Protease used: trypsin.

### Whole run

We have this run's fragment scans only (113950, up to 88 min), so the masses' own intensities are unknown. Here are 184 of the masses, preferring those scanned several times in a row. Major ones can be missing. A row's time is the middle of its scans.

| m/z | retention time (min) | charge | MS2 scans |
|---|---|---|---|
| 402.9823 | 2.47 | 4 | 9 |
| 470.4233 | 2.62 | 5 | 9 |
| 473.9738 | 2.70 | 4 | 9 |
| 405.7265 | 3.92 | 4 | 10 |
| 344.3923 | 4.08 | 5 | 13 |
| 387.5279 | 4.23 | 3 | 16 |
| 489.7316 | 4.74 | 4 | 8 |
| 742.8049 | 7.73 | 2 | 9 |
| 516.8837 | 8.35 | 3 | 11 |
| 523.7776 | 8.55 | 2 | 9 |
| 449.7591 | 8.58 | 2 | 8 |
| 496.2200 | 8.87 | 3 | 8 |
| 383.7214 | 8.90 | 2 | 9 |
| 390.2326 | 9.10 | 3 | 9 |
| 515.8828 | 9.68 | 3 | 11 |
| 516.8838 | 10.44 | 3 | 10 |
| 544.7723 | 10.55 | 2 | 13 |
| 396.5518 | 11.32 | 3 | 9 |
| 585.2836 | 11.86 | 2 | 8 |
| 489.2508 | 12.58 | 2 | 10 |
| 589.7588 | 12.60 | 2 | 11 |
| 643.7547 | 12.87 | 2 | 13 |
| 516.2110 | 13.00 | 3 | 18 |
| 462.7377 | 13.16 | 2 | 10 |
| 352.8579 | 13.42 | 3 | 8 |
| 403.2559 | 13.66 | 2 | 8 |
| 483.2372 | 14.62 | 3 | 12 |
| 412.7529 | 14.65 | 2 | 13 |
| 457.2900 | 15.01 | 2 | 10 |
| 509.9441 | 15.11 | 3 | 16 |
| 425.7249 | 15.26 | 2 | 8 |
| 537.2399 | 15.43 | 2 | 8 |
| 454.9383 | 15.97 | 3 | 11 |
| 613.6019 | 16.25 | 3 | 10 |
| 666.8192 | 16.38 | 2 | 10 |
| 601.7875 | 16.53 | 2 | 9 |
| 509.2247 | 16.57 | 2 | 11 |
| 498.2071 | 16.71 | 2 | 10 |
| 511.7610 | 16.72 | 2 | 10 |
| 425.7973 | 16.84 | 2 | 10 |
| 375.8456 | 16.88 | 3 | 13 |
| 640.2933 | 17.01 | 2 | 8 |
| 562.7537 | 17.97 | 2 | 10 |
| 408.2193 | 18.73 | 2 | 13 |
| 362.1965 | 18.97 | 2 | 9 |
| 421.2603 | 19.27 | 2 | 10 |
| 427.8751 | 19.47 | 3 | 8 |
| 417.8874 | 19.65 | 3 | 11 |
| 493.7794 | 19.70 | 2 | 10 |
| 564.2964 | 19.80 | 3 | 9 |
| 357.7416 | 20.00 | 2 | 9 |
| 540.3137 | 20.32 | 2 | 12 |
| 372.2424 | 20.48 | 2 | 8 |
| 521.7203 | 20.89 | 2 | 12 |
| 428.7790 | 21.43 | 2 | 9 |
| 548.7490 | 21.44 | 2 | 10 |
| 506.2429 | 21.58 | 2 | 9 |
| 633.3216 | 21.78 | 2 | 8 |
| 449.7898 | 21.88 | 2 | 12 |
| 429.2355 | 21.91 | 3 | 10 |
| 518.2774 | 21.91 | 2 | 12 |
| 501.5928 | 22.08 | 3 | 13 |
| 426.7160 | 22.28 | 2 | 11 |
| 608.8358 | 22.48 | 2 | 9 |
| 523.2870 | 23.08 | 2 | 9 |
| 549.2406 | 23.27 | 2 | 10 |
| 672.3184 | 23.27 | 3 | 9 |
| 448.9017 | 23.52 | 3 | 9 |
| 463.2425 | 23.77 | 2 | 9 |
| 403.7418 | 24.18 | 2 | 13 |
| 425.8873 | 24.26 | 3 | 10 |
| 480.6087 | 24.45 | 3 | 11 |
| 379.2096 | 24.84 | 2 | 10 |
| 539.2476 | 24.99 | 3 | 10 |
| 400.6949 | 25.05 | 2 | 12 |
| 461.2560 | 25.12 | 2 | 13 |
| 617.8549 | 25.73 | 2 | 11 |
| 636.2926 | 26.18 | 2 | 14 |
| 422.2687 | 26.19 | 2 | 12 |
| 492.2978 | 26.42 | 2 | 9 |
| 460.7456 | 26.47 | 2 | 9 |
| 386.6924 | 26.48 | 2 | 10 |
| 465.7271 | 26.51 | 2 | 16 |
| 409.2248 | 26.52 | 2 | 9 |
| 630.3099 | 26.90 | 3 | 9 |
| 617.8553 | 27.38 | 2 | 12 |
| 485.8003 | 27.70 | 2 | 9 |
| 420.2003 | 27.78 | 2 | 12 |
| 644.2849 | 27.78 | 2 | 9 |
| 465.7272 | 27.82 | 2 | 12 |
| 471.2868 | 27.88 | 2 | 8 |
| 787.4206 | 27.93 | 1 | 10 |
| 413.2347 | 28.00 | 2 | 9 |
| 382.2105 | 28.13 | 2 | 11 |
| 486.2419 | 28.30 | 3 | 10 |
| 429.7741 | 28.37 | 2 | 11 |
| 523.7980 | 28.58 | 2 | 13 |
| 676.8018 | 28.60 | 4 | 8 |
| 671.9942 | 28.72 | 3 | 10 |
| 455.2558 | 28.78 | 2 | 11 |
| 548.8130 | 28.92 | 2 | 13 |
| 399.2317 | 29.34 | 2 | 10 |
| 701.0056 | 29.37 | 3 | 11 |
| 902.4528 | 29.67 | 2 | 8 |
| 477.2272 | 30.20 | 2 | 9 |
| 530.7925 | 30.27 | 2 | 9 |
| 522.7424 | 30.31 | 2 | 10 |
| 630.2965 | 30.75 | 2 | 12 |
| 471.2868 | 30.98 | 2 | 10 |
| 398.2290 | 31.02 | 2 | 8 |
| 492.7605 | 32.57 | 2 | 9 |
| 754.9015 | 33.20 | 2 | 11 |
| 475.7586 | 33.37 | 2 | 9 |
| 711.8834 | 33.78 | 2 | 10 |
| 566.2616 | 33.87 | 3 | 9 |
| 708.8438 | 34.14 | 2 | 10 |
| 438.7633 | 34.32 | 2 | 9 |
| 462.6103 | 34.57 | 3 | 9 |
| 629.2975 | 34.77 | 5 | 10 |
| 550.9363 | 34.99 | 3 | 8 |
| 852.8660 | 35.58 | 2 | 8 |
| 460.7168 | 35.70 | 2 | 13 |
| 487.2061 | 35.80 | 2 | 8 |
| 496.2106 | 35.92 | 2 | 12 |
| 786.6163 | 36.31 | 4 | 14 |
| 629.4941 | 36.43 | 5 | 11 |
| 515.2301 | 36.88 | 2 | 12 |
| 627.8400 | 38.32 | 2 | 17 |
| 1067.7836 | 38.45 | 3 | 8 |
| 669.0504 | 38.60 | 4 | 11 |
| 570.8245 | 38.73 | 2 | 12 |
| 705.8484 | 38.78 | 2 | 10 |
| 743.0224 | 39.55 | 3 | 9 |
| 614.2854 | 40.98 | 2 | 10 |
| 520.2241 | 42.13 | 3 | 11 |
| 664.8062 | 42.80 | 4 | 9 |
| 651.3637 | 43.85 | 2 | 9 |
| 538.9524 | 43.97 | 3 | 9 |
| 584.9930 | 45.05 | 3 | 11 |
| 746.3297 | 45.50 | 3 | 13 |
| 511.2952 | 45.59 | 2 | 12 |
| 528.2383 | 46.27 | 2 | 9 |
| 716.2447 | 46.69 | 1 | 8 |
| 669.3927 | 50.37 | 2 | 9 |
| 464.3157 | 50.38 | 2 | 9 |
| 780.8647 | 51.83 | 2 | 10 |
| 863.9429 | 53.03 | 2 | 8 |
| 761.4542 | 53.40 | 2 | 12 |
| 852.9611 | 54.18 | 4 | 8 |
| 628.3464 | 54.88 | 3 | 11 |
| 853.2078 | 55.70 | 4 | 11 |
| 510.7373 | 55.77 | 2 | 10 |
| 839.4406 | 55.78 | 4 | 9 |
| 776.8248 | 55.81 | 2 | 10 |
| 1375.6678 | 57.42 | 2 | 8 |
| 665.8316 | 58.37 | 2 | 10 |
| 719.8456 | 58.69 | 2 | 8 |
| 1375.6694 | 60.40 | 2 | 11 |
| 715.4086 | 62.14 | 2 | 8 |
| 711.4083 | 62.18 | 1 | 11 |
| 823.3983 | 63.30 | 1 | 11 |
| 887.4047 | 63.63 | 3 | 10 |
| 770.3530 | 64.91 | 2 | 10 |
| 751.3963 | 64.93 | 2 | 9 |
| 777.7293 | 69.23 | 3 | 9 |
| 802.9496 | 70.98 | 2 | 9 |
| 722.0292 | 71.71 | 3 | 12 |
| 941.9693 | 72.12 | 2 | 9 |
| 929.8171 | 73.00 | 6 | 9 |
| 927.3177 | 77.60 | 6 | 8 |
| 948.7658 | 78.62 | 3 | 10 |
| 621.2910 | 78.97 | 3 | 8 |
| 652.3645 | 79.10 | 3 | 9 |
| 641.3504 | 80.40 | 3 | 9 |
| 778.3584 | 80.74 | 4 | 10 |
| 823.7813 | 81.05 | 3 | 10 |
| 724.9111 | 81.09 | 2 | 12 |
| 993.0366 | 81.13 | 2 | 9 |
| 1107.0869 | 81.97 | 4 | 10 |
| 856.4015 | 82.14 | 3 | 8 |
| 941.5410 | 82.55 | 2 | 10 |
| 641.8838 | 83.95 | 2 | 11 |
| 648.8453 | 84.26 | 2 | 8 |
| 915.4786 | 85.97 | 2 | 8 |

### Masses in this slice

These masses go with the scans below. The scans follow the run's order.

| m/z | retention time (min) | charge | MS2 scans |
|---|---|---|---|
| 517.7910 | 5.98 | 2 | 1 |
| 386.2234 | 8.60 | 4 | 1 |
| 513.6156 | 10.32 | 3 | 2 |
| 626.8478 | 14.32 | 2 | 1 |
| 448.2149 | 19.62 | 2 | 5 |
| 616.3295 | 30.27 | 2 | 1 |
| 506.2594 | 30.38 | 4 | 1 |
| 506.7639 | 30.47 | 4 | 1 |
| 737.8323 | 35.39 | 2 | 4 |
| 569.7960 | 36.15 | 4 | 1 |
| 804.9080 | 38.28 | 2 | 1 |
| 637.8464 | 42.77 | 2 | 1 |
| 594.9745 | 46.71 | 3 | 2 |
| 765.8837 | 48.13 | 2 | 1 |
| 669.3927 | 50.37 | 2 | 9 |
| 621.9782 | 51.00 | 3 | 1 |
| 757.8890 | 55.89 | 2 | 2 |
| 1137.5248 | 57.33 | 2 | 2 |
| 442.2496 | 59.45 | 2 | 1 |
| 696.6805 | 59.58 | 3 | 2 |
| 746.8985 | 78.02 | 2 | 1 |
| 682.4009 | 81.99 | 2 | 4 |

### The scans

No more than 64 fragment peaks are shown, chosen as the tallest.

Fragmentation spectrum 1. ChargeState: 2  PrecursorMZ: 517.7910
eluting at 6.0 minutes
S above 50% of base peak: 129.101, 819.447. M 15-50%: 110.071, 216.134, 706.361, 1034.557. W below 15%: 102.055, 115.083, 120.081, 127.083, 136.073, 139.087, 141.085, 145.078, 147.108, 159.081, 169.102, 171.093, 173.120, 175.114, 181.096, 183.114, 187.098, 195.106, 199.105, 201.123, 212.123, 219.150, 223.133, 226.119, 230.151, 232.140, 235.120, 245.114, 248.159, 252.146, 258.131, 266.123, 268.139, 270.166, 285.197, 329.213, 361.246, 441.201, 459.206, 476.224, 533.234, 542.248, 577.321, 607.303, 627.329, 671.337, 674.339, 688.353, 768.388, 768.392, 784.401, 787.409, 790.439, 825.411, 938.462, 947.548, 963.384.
Leading candidate: SKIESELTK
Estimated confidence: secure
Peak assignments: 248.159 y(2)+; 361.246 y(3)+; 577.321 y(5)+; 706.361 y(6)+; 819.447 y(7)+; 947.548 y(8)+; 216.134 b(2)+; 329.213 b(3)+; 674.339 b(6)+; 787.409 b(7)+; 129.101 y(1)-H2O+; 230.151 y(2)-H2O+; 688.353 y(6)-H2O+; 199.105 b(2)-NH3+; 459.206 int(IESE); 102.055 E immonium

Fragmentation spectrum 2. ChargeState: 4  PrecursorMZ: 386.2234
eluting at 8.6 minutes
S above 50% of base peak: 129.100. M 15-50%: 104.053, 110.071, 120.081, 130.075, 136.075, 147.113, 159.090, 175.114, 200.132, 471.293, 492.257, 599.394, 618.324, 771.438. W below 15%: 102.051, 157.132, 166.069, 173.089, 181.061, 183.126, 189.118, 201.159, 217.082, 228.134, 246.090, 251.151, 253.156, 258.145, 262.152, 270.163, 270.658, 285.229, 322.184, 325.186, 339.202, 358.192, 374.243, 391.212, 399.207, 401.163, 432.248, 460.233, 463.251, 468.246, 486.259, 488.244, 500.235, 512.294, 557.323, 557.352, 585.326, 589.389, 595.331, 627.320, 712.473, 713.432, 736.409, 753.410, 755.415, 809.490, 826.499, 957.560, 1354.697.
Leading candidate: LKDEVMNIKPVQK
Estimated confidence: secure
Peak assignments: 147.113 y(1)+; 374.243 y(3)+; 471.293 y(4)+; 599.394 y(5)+; 712.473 y(6)+; 957.560 y(8)+; 486.259 b(4)+; 585.326 b(5)+; 258.145 y(2)-NH3+; 809.490 y(7)-NH3+; 339.202 b(3)-H2O+; 468.246 b(4)-H2O+; 463.251 b(8)-H2O++; 771.438 precursor++; 325.186 int(PVQ); 104.053 M immonium

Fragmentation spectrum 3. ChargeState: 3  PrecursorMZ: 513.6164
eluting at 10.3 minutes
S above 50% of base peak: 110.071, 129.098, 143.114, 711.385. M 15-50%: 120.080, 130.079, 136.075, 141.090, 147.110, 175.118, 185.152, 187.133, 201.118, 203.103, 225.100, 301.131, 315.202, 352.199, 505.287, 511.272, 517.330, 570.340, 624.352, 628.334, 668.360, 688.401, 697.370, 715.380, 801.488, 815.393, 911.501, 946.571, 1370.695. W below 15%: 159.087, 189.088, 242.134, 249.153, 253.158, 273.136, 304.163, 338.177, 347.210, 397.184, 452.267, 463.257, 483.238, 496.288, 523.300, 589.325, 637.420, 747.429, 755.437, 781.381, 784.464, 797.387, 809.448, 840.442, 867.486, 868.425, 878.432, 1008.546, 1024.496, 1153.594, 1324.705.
Leading candidate: TIHYISLSTAHPAK
Estimated confidence: secure
Peak assignments: 147.110 y(1)+; 315.202 y(3)+; 452.267 y(4)+; 523.300 y(5)+; 624.352 y(6)+; 711.385 y(7)+; 911.501 y(9)+; 1324.705 y(12)+; 352.199 b(3)+; 628.334 b(5)+; 715.380 b(6)+; 304.163 y(6)-NH3++; 697.370 b(6)-H2O+; 397.184 int(STAH); 110.071 H immonium; 136.075 Y immonium

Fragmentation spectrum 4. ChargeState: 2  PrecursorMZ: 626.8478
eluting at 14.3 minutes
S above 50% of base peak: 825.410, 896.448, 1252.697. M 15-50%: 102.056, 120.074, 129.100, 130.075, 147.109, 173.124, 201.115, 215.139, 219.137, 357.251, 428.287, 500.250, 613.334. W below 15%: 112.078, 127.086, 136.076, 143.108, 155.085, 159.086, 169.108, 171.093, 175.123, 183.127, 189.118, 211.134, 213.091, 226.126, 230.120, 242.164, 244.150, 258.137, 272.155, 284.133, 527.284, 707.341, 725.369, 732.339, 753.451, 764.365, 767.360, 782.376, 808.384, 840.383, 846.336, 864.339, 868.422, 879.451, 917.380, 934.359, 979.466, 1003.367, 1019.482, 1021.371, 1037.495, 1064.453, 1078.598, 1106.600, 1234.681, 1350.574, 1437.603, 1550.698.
Leading candidate: RVEDIPDAPLK
Estimated confidence: secure
Peak assignments: 357.251 y(3)+; 428.287 y(4)+; 753.451 y(7)+; 500.250 b(4)+; 613.334 b(5)+; 825.410 b(7)+; 896.448 b(8)+; 1106.600 b(10)+; 1078.598 y(10)-H2O+; 808.384 b(7)-NH3+; 1252.697 precursor+; 102.056 E immonium

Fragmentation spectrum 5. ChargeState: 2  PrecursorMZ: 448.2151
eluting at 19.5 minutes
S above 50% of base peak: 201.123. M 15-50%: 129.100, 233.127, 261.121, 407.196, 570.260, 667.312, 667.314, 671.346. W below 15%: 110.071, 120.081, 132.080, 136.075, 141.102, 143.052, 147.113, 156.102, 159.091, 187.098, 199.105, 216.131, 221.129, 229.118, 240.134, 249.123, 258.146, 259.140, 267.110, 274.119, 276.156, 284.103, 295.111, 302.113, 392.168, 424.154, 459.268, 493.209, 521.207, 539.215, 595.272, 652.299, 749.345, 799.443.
Leading candidate: DIPYMEK
Estimated confidence: probable
Peak assignments: 147.113 y(1)+; 276.156 y(2)+; 407.196 y(3)+; 570.260 y(4)+; 667.312 y(5)+; 229.118 b(2)+; 258.146 y(2)-H2O+; 201.123 a(2)+; 233.127 int(PY-CO); 261.121 int(PY); 295.111 int(YM); 424.154 int(YME); 521.207 int(PYME); 136.075 Y immonium

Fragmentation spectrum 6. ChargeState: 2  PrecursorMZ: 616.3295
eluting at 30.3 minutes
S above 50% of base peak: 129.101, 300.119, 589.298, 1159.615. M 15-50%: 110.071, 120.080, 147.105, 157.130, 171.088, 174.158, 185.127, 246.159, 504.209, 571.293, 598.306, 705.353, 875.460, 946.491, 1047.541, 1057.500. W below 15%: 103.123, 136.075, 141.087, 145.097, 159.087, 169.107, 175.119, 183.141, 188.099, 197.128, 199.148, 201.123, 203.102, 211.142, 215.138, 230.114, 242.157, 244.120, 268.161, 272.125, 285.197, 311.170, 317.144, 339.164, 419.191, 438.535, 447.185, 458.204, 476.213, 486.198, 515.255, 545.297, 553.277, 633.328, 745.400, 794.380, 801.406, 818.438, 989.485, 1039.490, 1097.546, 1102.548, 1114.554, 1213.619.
Leading candidate: ALTAGLSSLGDAR
Estimated confidence: probable
Peak assignments: 175.119 y(1)+; 246.159 y(2)+; 705.353 y(7)+; 818.438 y(8)+; 875.460 y(9)+; 946.491 y(10)+; 1047.541 y(11)+; 185.127 b(2)+; 801.406 y(8)-NH3+

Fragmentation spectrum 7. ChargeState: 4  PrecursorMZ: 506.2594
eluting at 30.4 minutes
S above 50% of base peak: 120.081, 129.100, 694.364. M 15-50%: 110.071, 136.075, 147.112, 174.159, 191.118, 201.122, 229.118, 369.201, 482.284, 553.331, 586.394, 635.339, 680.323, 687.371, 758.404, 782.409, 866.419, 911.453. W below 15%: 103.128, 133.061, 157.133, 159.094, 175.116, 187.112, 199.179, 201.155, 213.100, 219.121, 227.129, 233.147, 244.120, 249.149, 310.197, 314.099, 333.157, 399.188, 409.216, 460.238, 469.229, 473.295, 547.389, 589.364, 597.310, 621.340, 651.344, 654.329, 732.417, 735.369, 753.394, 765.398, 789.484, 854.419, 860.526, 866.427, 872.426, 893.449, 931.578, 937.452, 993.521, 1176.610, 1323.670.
Leading candidate: AFTTHINSVLAGDPDIGHR as its M+1 isotope
Estimated confidence: probable
Peak assignments: 175.116 y(1)+; 369.201 y(3)+; 482.284 y(4)+; 597.310 y(5)+; 694.364 y(6)+; 866.419 y(8)+; 937.452 y(9)+; 469.229 y(9)++; 872.426 b(8)+; 893.449 y(17)-NH3++; 854.419 b(8)-H2O+; 191.118 a(2)+; 110.071 H immonium; 120.081 F immonium

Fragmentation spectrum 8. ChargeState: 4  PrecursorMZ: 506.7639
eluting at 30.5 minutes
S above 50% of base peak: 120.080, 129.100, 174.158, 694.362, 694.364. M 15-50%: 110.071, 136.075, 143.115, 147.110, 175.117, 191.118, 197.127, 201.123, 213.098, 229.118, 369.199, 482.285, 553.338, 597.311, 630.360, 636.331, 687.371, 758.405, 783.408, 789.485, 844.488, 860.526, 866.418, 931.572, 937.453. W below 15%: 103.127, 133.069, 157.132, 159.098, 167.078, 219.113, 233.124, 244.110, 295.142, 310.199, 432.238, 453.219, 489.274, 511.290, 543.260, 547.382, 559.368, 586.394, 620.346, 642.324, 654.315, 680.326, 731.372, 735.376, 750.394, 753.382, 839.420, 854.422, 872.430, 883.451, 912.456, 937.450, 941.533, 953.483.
Leading candidate: AFTTHINSVLAGDPDIGHR as its M+3 isotope
Estimated confidence: secure
Peak assignments: 175.117 y(1)+; 369.199 y(3)+; 482.285 y(4)+; 597.311 y(5)+; 694.364 y(6)+; 866.418 y(8)+; 937.450 y(9)+; 219.113 b(2)+; 872.430 b(8)+; 854.422 b(8)-H2O+; 953.483 b(9)-H2O+; 191.118 a(2)+; 110.071 H immonium; 120.080 F immonium

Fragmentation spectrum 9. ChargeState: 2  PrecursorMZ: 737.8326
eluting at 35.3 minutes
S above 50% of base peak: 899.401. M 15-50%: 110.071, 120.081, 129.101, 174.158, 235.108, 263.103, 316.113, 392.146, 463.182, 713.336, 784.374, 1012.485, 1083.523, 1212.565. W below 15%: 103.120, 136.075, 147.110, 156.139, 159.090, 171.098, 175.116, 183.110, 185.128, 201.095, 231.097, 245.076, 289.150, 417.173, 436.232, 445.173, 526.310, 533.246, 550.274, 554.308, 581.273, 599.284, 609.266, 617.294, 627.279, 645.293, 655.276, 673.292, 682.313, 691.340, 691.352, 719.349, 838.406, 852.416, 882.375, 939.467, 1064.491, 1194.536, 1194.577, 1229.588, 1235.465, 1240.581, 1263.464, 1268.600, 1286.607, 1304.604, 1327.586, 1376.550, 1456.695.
Leading candidate: FDEAIDAYNFNR
Estimated confidence: secure
Peak assignments: 436.232 y(3)+; 550.274 y(4)+; 713.336 y(5)+; 784.374 y(6)+; 899.401 y(7)+; 1012.485 y(8)+; 1083.523 y(9)+; 1212.565 y(10)+; 1327.586 y(11)+; 263.103 b(2)+; 392.146 b(3)+; 463.182 b(4)+; 533.246 y(4)-NH3+; 882.375 y(7)-NH3+; 445.173 b(4)-H2O+; 235.108 a(2)+; 185.128 int(AI); 245.076 int(DE); 316.113 int(DEA); 120.081 F immonium; 136.075 Y immonium

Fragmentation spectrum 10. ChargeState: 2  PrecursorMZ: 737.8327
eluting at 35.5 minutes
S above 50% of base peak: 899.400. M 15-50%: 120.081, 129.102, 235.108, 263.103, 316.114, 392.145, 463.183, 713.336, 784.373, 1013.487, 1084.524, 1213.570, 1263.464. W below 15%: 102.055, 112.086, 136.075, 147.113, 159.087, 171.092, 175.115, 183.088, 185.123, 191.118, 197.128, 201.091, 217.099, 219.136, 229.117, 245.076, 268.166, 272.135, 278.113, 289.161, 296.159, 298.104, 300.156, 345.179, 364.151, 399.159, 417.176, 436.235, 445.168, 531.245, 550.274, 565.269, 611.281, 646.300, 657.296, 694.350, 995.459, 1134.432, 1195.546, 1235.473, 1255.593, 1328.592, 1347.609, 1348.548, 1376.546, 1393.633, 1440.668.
Same precursor as scan 9 and at about the same time. Shared peaks include that scan's b(2)+, b(3)+, b(4)+, y(3)+, y(4)+, y(5)+, y(6)+ and y(7)+.
Leading candidate: FDEAIDAYNFNR
Estimated confidence: secure
Peak assignments: 289.161 y(2)+; 436.235 y(3)+; 550.274 y(4)+; 713.336 y(5)+; 784.373 y(6)+; 899.400 y(7)+; 263.103 b(2)+; 392.145 b(3)+; 463.183 b(4)+; 272.135 y(2)-NH3+; 995.459 y(8)-NH3+; 1195.546 y(10)-NH3+; 445.168 b(4)-H2O+; 235.108 a(2)+; 364.151 a(3)+; 229.117 int(ID); 245.076 int(DE); 278.113 int(YN); 298.104 int(DEA-H2O); 300.156 int(AID); 316.114 int(DEA); 102.055 E immonium; 112.086 R-NH3 immonium; 120.081 F immonium; 136.075 Y immonium

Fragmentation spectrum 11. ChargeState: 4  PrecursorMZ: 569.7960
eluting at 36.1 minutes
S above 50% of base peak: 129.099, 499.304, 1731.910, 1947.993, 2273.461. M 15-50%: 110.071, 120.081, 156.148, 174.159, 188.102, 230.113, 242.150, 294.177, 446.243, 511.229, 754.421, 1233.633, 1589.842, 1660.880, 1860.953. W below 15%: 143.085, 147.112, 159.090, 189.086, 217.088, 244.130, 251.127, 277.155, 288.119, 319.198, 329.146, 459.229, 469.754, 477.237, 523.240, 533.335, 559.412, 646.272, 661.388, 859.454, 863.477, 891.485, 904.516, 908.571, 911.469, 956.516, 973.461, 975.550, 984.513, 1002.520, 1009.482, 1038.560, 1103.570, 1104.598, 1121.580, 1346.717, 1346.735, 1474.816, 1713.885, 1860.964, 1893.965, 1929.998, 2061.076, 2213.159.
Leading candidate: NTLSEAADKIEEADKQTLTAK
Estimated confidence: secure
Peak assignments: 147.112 y(1)+; 319.198 y(3)+; 533.335 y(5)+; 661.388 y(6)+; 904.516 y(8)+; 975.550 y(9)+; 1104.598 y(10)+; 1233.633 y(11)+; 1346.717 y(12)+; 1474.816 y(13)+; 1589.842 y(14)+; 1660.880 y(15)+; 1731.910 y(16)+; 1860.953 y(17)+; 1947.993 y(18)+; 2061.076 y(19)+; 1929.998 y(18)-H2O+; 188.102 a(2)+; 288.119 int(SEA)

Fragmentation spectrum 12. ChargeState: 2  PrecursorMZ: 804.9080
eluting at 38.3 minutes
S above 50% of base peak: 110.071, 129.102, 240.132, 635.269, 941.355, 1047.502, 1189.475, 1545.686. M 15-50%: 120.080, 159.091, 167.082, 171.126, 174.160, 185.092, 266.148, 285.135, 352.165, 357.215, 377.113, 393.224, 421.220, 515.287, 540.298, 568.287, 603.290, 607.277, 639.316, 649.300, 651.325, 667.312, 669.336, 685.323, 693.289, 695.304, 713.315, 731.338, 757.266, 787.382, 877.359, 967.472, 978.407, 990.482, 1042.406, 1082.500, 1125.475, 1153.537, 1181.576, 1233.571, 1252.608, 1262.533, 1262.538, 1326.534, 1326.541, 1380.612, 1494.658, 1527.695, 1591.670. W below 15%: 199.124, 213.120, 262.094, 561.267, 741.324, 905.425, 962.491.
Leading candidate: GTVVVADTGDFESIAK
Estimated confidence: probable
Peak assignments: 967.472 y(9)+; 1082.500 y(10)+; 1153.537 y(11)+; 1252.608 y(12)+; 357.215 b(4)+; 129.102 y(1)-H2O+; 240.132 b(3)-H2O+; 120.080 F immonium

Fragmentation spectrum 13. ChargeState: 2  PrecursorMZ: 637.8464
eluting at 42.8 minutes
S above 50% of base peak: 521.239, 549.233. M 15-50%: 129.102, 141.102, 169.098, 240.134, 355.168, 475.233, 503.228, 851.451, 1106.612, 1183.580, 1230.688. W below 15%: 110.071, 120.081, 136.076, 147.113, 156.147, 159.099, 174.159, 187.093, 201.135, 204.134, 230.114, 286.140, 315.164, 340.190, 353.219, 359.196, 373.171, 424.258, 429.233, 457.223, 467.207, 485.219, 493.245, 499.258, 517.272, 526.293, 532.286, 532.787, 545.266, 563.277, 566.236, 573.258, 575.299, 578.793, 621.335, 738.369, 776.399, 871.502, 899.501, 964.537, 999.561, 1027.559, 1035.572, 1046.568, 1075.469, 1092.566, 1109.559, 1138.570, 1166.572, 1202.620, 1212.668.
Leading candidate: APAALLYEDALK
Estimated confidence: probable
Peak assignments: 147.113 y(1)+; 575.299 y(5)+; 738.369 y(6)+; 851.451 y(7)+; 964.537 y(8)+; 1035.572 y(9)+; 1106.612 y(10)+; 169.098 b(2)+; 240.134 b(3)+; 424.258 b(5)+; 129.102 y(1)-H2O+; 429.233 y(4)-NH3+; 141.102 a(2)+; 353.219 int(PAAL); 136.076 Y immonium

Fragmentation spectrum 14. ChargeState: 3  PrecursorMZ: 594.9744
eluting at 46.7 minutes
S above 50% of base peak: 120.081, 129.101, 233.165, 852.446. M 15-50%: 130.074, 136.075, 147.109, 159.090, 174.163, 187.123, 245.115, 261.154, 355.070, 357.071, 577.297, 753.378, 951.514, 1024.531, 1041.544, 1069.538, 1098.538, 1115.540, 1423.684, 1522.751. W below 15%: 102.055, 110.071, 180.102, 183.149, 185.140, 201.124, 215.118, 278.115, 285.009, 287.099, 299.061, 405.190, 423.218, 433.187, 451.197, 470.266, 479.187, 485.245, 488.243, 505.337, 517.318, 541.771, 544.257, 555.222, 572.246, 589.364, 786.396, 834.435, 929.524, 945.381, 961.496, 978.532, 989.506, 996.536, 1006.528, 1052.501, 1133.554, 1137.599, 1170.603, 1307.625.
Leading candidate: FIVDGNWVVSDKFEK
Estimated confidence: secure
Peak assignments: 753.378 y(6)+; 852.446 y(7)+; 951.514 y(8)+; 1137.599 y(9)+; 1423.684 y(12)+; 1522.751 y(13)+; 129.101 y(1)-H2O+; 834.435 y(7)-H2O+; 233.165 a(2)+; 287.099 int(DGN); 102.055 E immonium; 120.081 F immonium; 159.090 W immonium

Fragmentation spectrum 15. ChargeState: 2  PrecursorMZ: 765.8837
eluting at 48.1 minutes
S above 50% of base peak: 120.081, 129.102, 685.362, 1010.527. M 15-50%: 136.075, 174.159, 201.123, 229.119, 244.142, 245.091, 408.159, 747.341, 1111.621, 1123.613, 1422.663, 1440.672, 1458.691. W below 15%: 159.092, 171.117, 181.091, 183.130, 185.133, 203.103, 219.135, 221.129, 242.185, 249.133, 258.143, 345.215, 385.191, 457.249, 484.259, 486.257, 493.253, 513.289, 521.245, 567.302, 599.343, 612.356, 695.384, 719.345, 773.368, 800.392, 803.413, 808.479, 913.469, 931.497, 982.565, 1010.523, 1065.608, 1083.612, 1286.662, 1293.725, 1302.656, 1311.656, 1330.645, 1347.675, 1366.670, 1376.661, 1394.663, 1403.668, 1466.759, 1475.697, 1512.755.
Leading candidate: M(+15.99)PYLPLDPQDIGR
Estimated confidence: secure
Peak assignments: 685.362 y(6)+; 800.392 y(7)+; 913.469 y(8)+; 457.249 y(8)++; 1010.527 y(9)+; 1123.613 y(10)+; 1286.662 y(11)+; 245.091 b(2)+; 408.159 b(3)+; 521.245 b(4)+; 136.075 Y immonium

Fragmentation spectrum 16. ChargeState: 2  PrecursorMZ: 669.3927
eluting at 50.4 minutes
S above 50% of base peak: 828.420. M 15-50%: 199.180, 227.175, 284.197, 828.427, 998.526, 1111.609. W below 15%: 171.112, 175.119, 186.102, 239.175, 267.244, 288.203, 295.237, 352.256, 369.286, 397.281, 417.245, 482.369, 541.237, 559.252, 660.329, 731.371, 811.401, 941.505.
Leading candidate: LLIGLPAQDELR
Estimated confidence: secure
Peak assignments: 175.119 y(1)+; 288.203 y(2)+; 417.245 y(3)+; 660.329 y(5)+; 731.371 y(6)+; 828.420 y(7)+; 941.505 y(8)+; 998.526 y(9)+; 1111.609 y(10)+; 227.175 b(2)+; 397.281 b(4)+; 811.401 y(7)-NH3+; 199.180 a(2)+; 369.286 a(4)+; 171.112 int(IG); 284.197 int(LIG)

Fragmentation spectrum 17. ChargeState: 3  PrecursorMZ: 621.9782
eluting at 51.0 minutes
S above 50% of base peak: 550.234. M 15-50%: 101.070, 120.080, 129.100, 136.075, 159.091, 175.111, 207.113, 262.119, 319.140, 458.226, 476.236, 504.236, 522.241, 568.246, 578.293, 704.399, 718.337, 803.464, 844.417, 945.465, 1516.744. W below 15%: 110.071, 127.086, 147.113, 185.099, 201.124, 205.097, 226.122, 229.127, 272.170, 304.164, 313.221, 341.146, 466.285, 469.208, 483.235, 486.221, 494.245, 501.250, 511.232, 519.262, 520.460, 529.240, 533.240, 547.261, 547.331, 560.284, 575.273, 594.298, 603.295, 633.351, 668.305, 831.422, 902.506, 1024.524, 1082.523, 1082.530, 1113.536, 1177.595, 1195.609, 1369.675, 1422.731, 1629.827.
Leading candidate: AYIFSSLHNIGEELDR
Estimated confidence: secure
Peak assignments: 718.337 y(6)+; 831.422 y(7)+; 945.465 y(8)+; 1082.523 y(9)+; 1195.609 y(10)+; 1369.675 y(12)+; 1516.744 y(13)+; 1629.827 y(14)+; 1177.595 y(10)-H2O+; 207.113 a(2)+; 110.071 H immonium; 120.080 F immonium; 136.075 Y immonium

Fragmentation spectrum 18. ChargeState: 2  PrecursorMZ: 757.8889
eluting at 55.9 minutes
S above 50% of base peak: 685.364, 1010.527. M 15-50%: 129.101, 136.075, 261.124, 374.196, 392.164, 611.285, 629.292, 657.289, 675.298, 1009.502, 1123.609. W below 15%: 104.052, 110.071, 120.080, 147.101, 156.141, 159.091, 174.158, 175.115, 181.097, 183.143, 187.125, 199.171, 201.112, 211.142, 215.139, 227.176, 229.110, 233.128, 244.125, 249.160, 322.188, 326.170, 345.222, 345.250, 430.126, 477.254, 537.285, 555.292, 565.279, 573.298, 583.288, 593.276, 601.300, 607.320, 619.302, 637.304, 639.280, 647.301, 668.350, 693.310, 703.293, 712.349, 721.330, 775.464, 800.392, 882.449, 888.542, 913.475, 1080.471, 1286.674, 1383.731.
Against scan 15, this peptide measures about 15.99 Da lighter. Recurring here: that scan's y(6)+, y(7)+, y(8)+, y(9)+, y(10)+ and y(11)+. Moved by the same mass: that scan's b(3)+ to 392.164.
Leading candidate: MPYLPLDPQDIGR
Estimated confidence: secure
Peak assignments: 345.222 y(3)+; 685.364 y(6)+; 800.392 y(7)+; 913.475 y(8)+; 1010.527 y(9)+; 1123.609 y(10)+; 1286.674 y(11)+; 1383.731 y(12)+; 392.164 b(3)+; 211.142 int(LP); 233.128 int(PY-CO); 261.124 int(PY); 326.170 int(PLD); 104.052 M immonium; 136.075 Y immonium

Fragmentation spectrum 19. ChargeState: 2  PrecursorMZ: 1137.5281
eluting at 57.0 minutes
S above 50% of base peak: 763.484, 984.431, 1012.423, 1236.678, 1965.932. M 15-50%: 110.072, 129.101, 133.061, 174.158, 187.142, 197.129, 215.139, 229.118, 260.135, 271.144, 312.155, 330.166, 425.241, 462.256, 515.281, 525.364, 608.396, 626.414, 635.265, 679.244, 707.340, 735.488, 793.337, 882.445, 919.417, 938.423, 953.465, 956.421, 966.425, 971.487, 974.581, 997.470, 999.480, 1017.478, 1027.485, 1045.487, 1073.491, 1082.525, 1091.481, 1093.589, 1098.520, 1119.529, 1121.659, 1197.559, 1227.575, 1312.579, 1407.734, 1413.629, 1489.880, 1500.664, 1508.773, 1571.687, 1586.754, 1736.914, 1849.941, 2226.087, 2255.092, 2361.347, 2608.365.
Leading candidate: VETIMQASTDDDFLNMTVDK as its M+1 isotope
Estimated confidence: probable
Peak assignments: 462.256 y(4)+; 707.340 y(6)+; 1082.525 y(9)+; 1197.559 y(10)+; 1312.579 y(11)+; 1413.629 y(12)+; 1500.664 y(13)+; 1571.687 y(14)+; 229.118 b(2)+; 330.166 b(3)+; 312.155 b(3)-H2O+; 425.241 b(4)-H2O+

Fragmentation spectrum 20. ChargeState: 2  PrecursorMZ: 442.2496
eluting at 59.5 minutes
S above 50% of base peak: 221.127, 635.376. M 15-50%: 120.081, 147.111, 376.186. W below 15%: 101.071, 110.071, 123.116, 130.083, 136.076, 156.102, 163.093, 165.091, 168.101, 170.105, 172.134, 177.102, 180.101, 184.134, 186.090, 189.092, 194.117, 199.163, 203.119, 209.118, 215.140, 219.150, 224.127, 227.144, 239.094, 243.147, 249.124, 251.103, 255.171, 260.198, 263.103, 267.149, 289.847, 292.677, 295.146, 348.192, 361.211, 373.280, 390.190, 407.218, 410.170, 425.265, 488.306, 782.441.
Leading candidate: TFFDLLK
Estimated confidence: secure
Peak assignments: 147.111 y(1)+; 260.198 y(2)+; 373.280 y(3)+; 488.306 y(4)+; 635.376 y(5)+; 782.441 y(6)+; 249.124 b(2)+; 221.127 a(2)+; 263.103 int(FD); 267.149 int(FF-CO); 295.146 int(FF); 376.186 int(FDL); 410.170 int(FFD); 120.081 F immonium

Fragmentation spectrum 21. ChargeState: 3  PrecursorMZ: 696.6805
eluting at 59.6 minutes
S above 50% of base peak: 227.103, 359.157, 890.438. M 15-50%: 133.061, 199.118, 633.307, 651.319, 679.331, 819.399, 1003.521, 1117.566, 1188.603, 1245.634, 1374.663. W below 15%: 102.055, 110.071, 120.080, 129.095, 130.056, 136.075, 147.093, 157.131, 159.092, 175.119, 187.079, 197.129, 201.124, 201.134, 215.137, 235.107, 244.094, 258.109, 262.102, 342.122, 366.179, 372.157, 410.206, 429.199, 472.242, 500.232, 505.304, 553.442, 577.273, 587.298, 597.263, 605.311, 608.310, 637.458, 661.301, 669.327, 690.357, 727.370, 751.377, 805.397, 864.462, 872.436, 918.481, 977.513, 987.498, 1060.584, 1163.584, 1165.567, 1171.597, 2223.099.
Leading candidate: NPHDIIEAINAGEIEIPEN
Estimated confidence: secure
Peak assignments: 133.061 y(1)+; 262.102 y(2)+; 359.157 y(3)+; 472.242 y(4)+; 987.498 y(18)++; 577.273 b(5)+; 690.357 b(6)+; 819.399 b(7)+; 410.206 b(7)++; 890.438 b(8)+; 1003.521 b(9)+; 1117.566 b(10)+; 1188.603 b(11)+; 1245.634 b(12)+; 1374.663 b(13)+; 244.094 y(2)-H2O+; 872.436 b(8)-H2O+; 679.331 b(13)-NH3++; 227.103 int(PE); 258.109 int(AGE); 366.179 int(HDI); 429.199 int(GEIE); 102.055 E immonium; 110.071 H immonium

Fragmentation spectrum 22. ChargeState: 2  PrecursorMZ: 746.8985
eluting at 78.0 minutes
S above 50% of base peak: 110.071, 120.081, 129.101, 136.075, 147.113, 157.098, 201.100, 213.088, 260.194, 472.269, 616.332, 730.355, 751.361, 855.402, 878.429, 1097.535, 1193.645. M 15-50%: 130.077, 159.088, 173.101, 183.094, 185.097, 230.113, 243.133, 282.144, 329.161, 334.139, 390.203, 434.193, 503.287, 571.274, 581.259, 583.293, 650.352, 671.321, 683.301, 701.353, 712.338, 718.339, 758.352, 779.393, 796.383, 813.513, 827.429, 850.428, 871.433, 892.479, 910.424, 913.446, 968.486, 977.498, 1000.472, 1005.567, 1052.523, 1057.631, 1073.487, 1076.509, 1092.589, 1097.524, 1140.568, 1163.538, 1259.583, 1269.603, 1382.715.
Leading candidate: EAVTSLLEFLENK
Estimated confidence: secure
Peak assignments: 147.113 y(1)+; 390.203 y(3)+; 503.287 y(4)+; 650.352 y(5)+; 779.393 y(6)+; 892.479 y(7)+; 1005.567 y(8)+; 1092.589 y(9)+; 1193.645 y(10)+; 129.101 y(1)-H2O+; 282.144 b(3)-H2O+; 120.081 F immonium

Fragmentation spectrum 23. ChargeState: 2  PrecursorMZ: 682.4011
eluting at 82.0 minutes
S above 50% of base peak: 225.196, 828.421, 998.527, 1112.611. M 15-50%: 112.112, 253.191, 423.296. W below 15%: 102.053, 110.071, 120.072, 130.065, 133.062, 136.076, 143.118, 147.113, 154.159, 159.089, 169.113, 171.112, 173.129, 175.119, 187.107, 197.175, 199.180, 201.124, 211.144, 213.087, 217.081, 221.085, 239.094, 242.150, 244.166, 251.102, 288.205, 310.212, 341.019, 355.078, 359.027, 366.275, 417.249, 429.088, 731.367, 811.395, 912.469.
Relative to scan 16, this peptide measures about 26.02 Da heavier. The peaks in common include that scan's y(1)+, y(2)+, y(3)+, y(6)+, y(7)+ and y(9)+. Shifted by that mass: scan 16's b(2)+ to 253.191, b(4)+ to 423.296.
Leading candidate: (+26.02)-LLIGLPAQDELR
Estimated confidence: probable
Peak assignments: 175.119 y(1)+; 288.205 y(2)+; 417.249 y(3)+; 731.367 y(6)+; 828.421 y(7)+; 998.527 y(9)+; 253.191 b(2)+; 366.275 b(3)+; 423.296 b(4)+; 811.395 y(7)-NH3+; 112.112 a(1)+; 225.196 a(2)+; 143.118 int(IG-CO); 171.112 int(IG); 211.144 int(LP)

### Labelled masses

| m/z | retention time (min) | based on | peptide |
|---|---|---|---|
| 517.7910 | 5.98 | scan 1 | SKIESELTK |
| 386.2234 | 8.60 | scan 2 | LKDEVMNIKPVQK |
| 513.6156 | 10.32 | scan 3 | TIHYISLSTAHPAK |
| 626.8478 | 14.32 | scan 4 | RVEDIPDAPLK |
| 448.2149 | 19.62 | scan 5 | DIPYMEK |
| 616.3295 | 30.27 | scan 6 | ALTAGLSSLGDAR |
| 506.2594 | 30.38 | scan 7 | AFTTHINSVLAGDPDIGHR as its M+1 isotope |
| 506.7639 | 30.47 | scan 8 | AFTTHINSVLAGDPDIGHR as its M+3 isotope |
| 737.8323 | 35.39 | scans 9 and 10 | FDEAIDAYNFNR |
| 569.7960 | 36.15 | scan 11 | NTLSEAADKIEEADKQTLTAK |
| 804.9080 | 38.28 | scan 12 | GTVVVADTGDFESIAK |
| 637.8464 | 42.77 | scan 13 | APAALLYEDALK |
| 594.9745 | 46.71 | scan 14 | FIVDGNWVVSDKFEK |
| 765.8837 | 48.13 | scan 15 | M(+15.99)PYLPLDPQDIGR |
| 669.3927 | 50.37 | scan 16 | LLIGLPAQDELR |
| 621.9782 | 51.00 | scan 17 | AYIFSSLHNIGEELDR |
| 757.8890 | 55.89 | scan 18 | MPYLPLDPQDIGR |
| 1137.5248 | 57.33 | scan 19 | VETIMQASTDDDFLNMTVDK as its M+1 isotope |
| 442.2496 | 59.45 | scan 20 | TFFDLLK |
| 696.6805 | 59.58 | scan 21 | NPHDIIEAINAGEIEIPEN |
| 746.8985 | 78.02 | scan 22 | EAVTSLLEFLENK |
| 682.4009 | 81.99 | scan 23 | (+26.02)-LLIGLPAQDELR |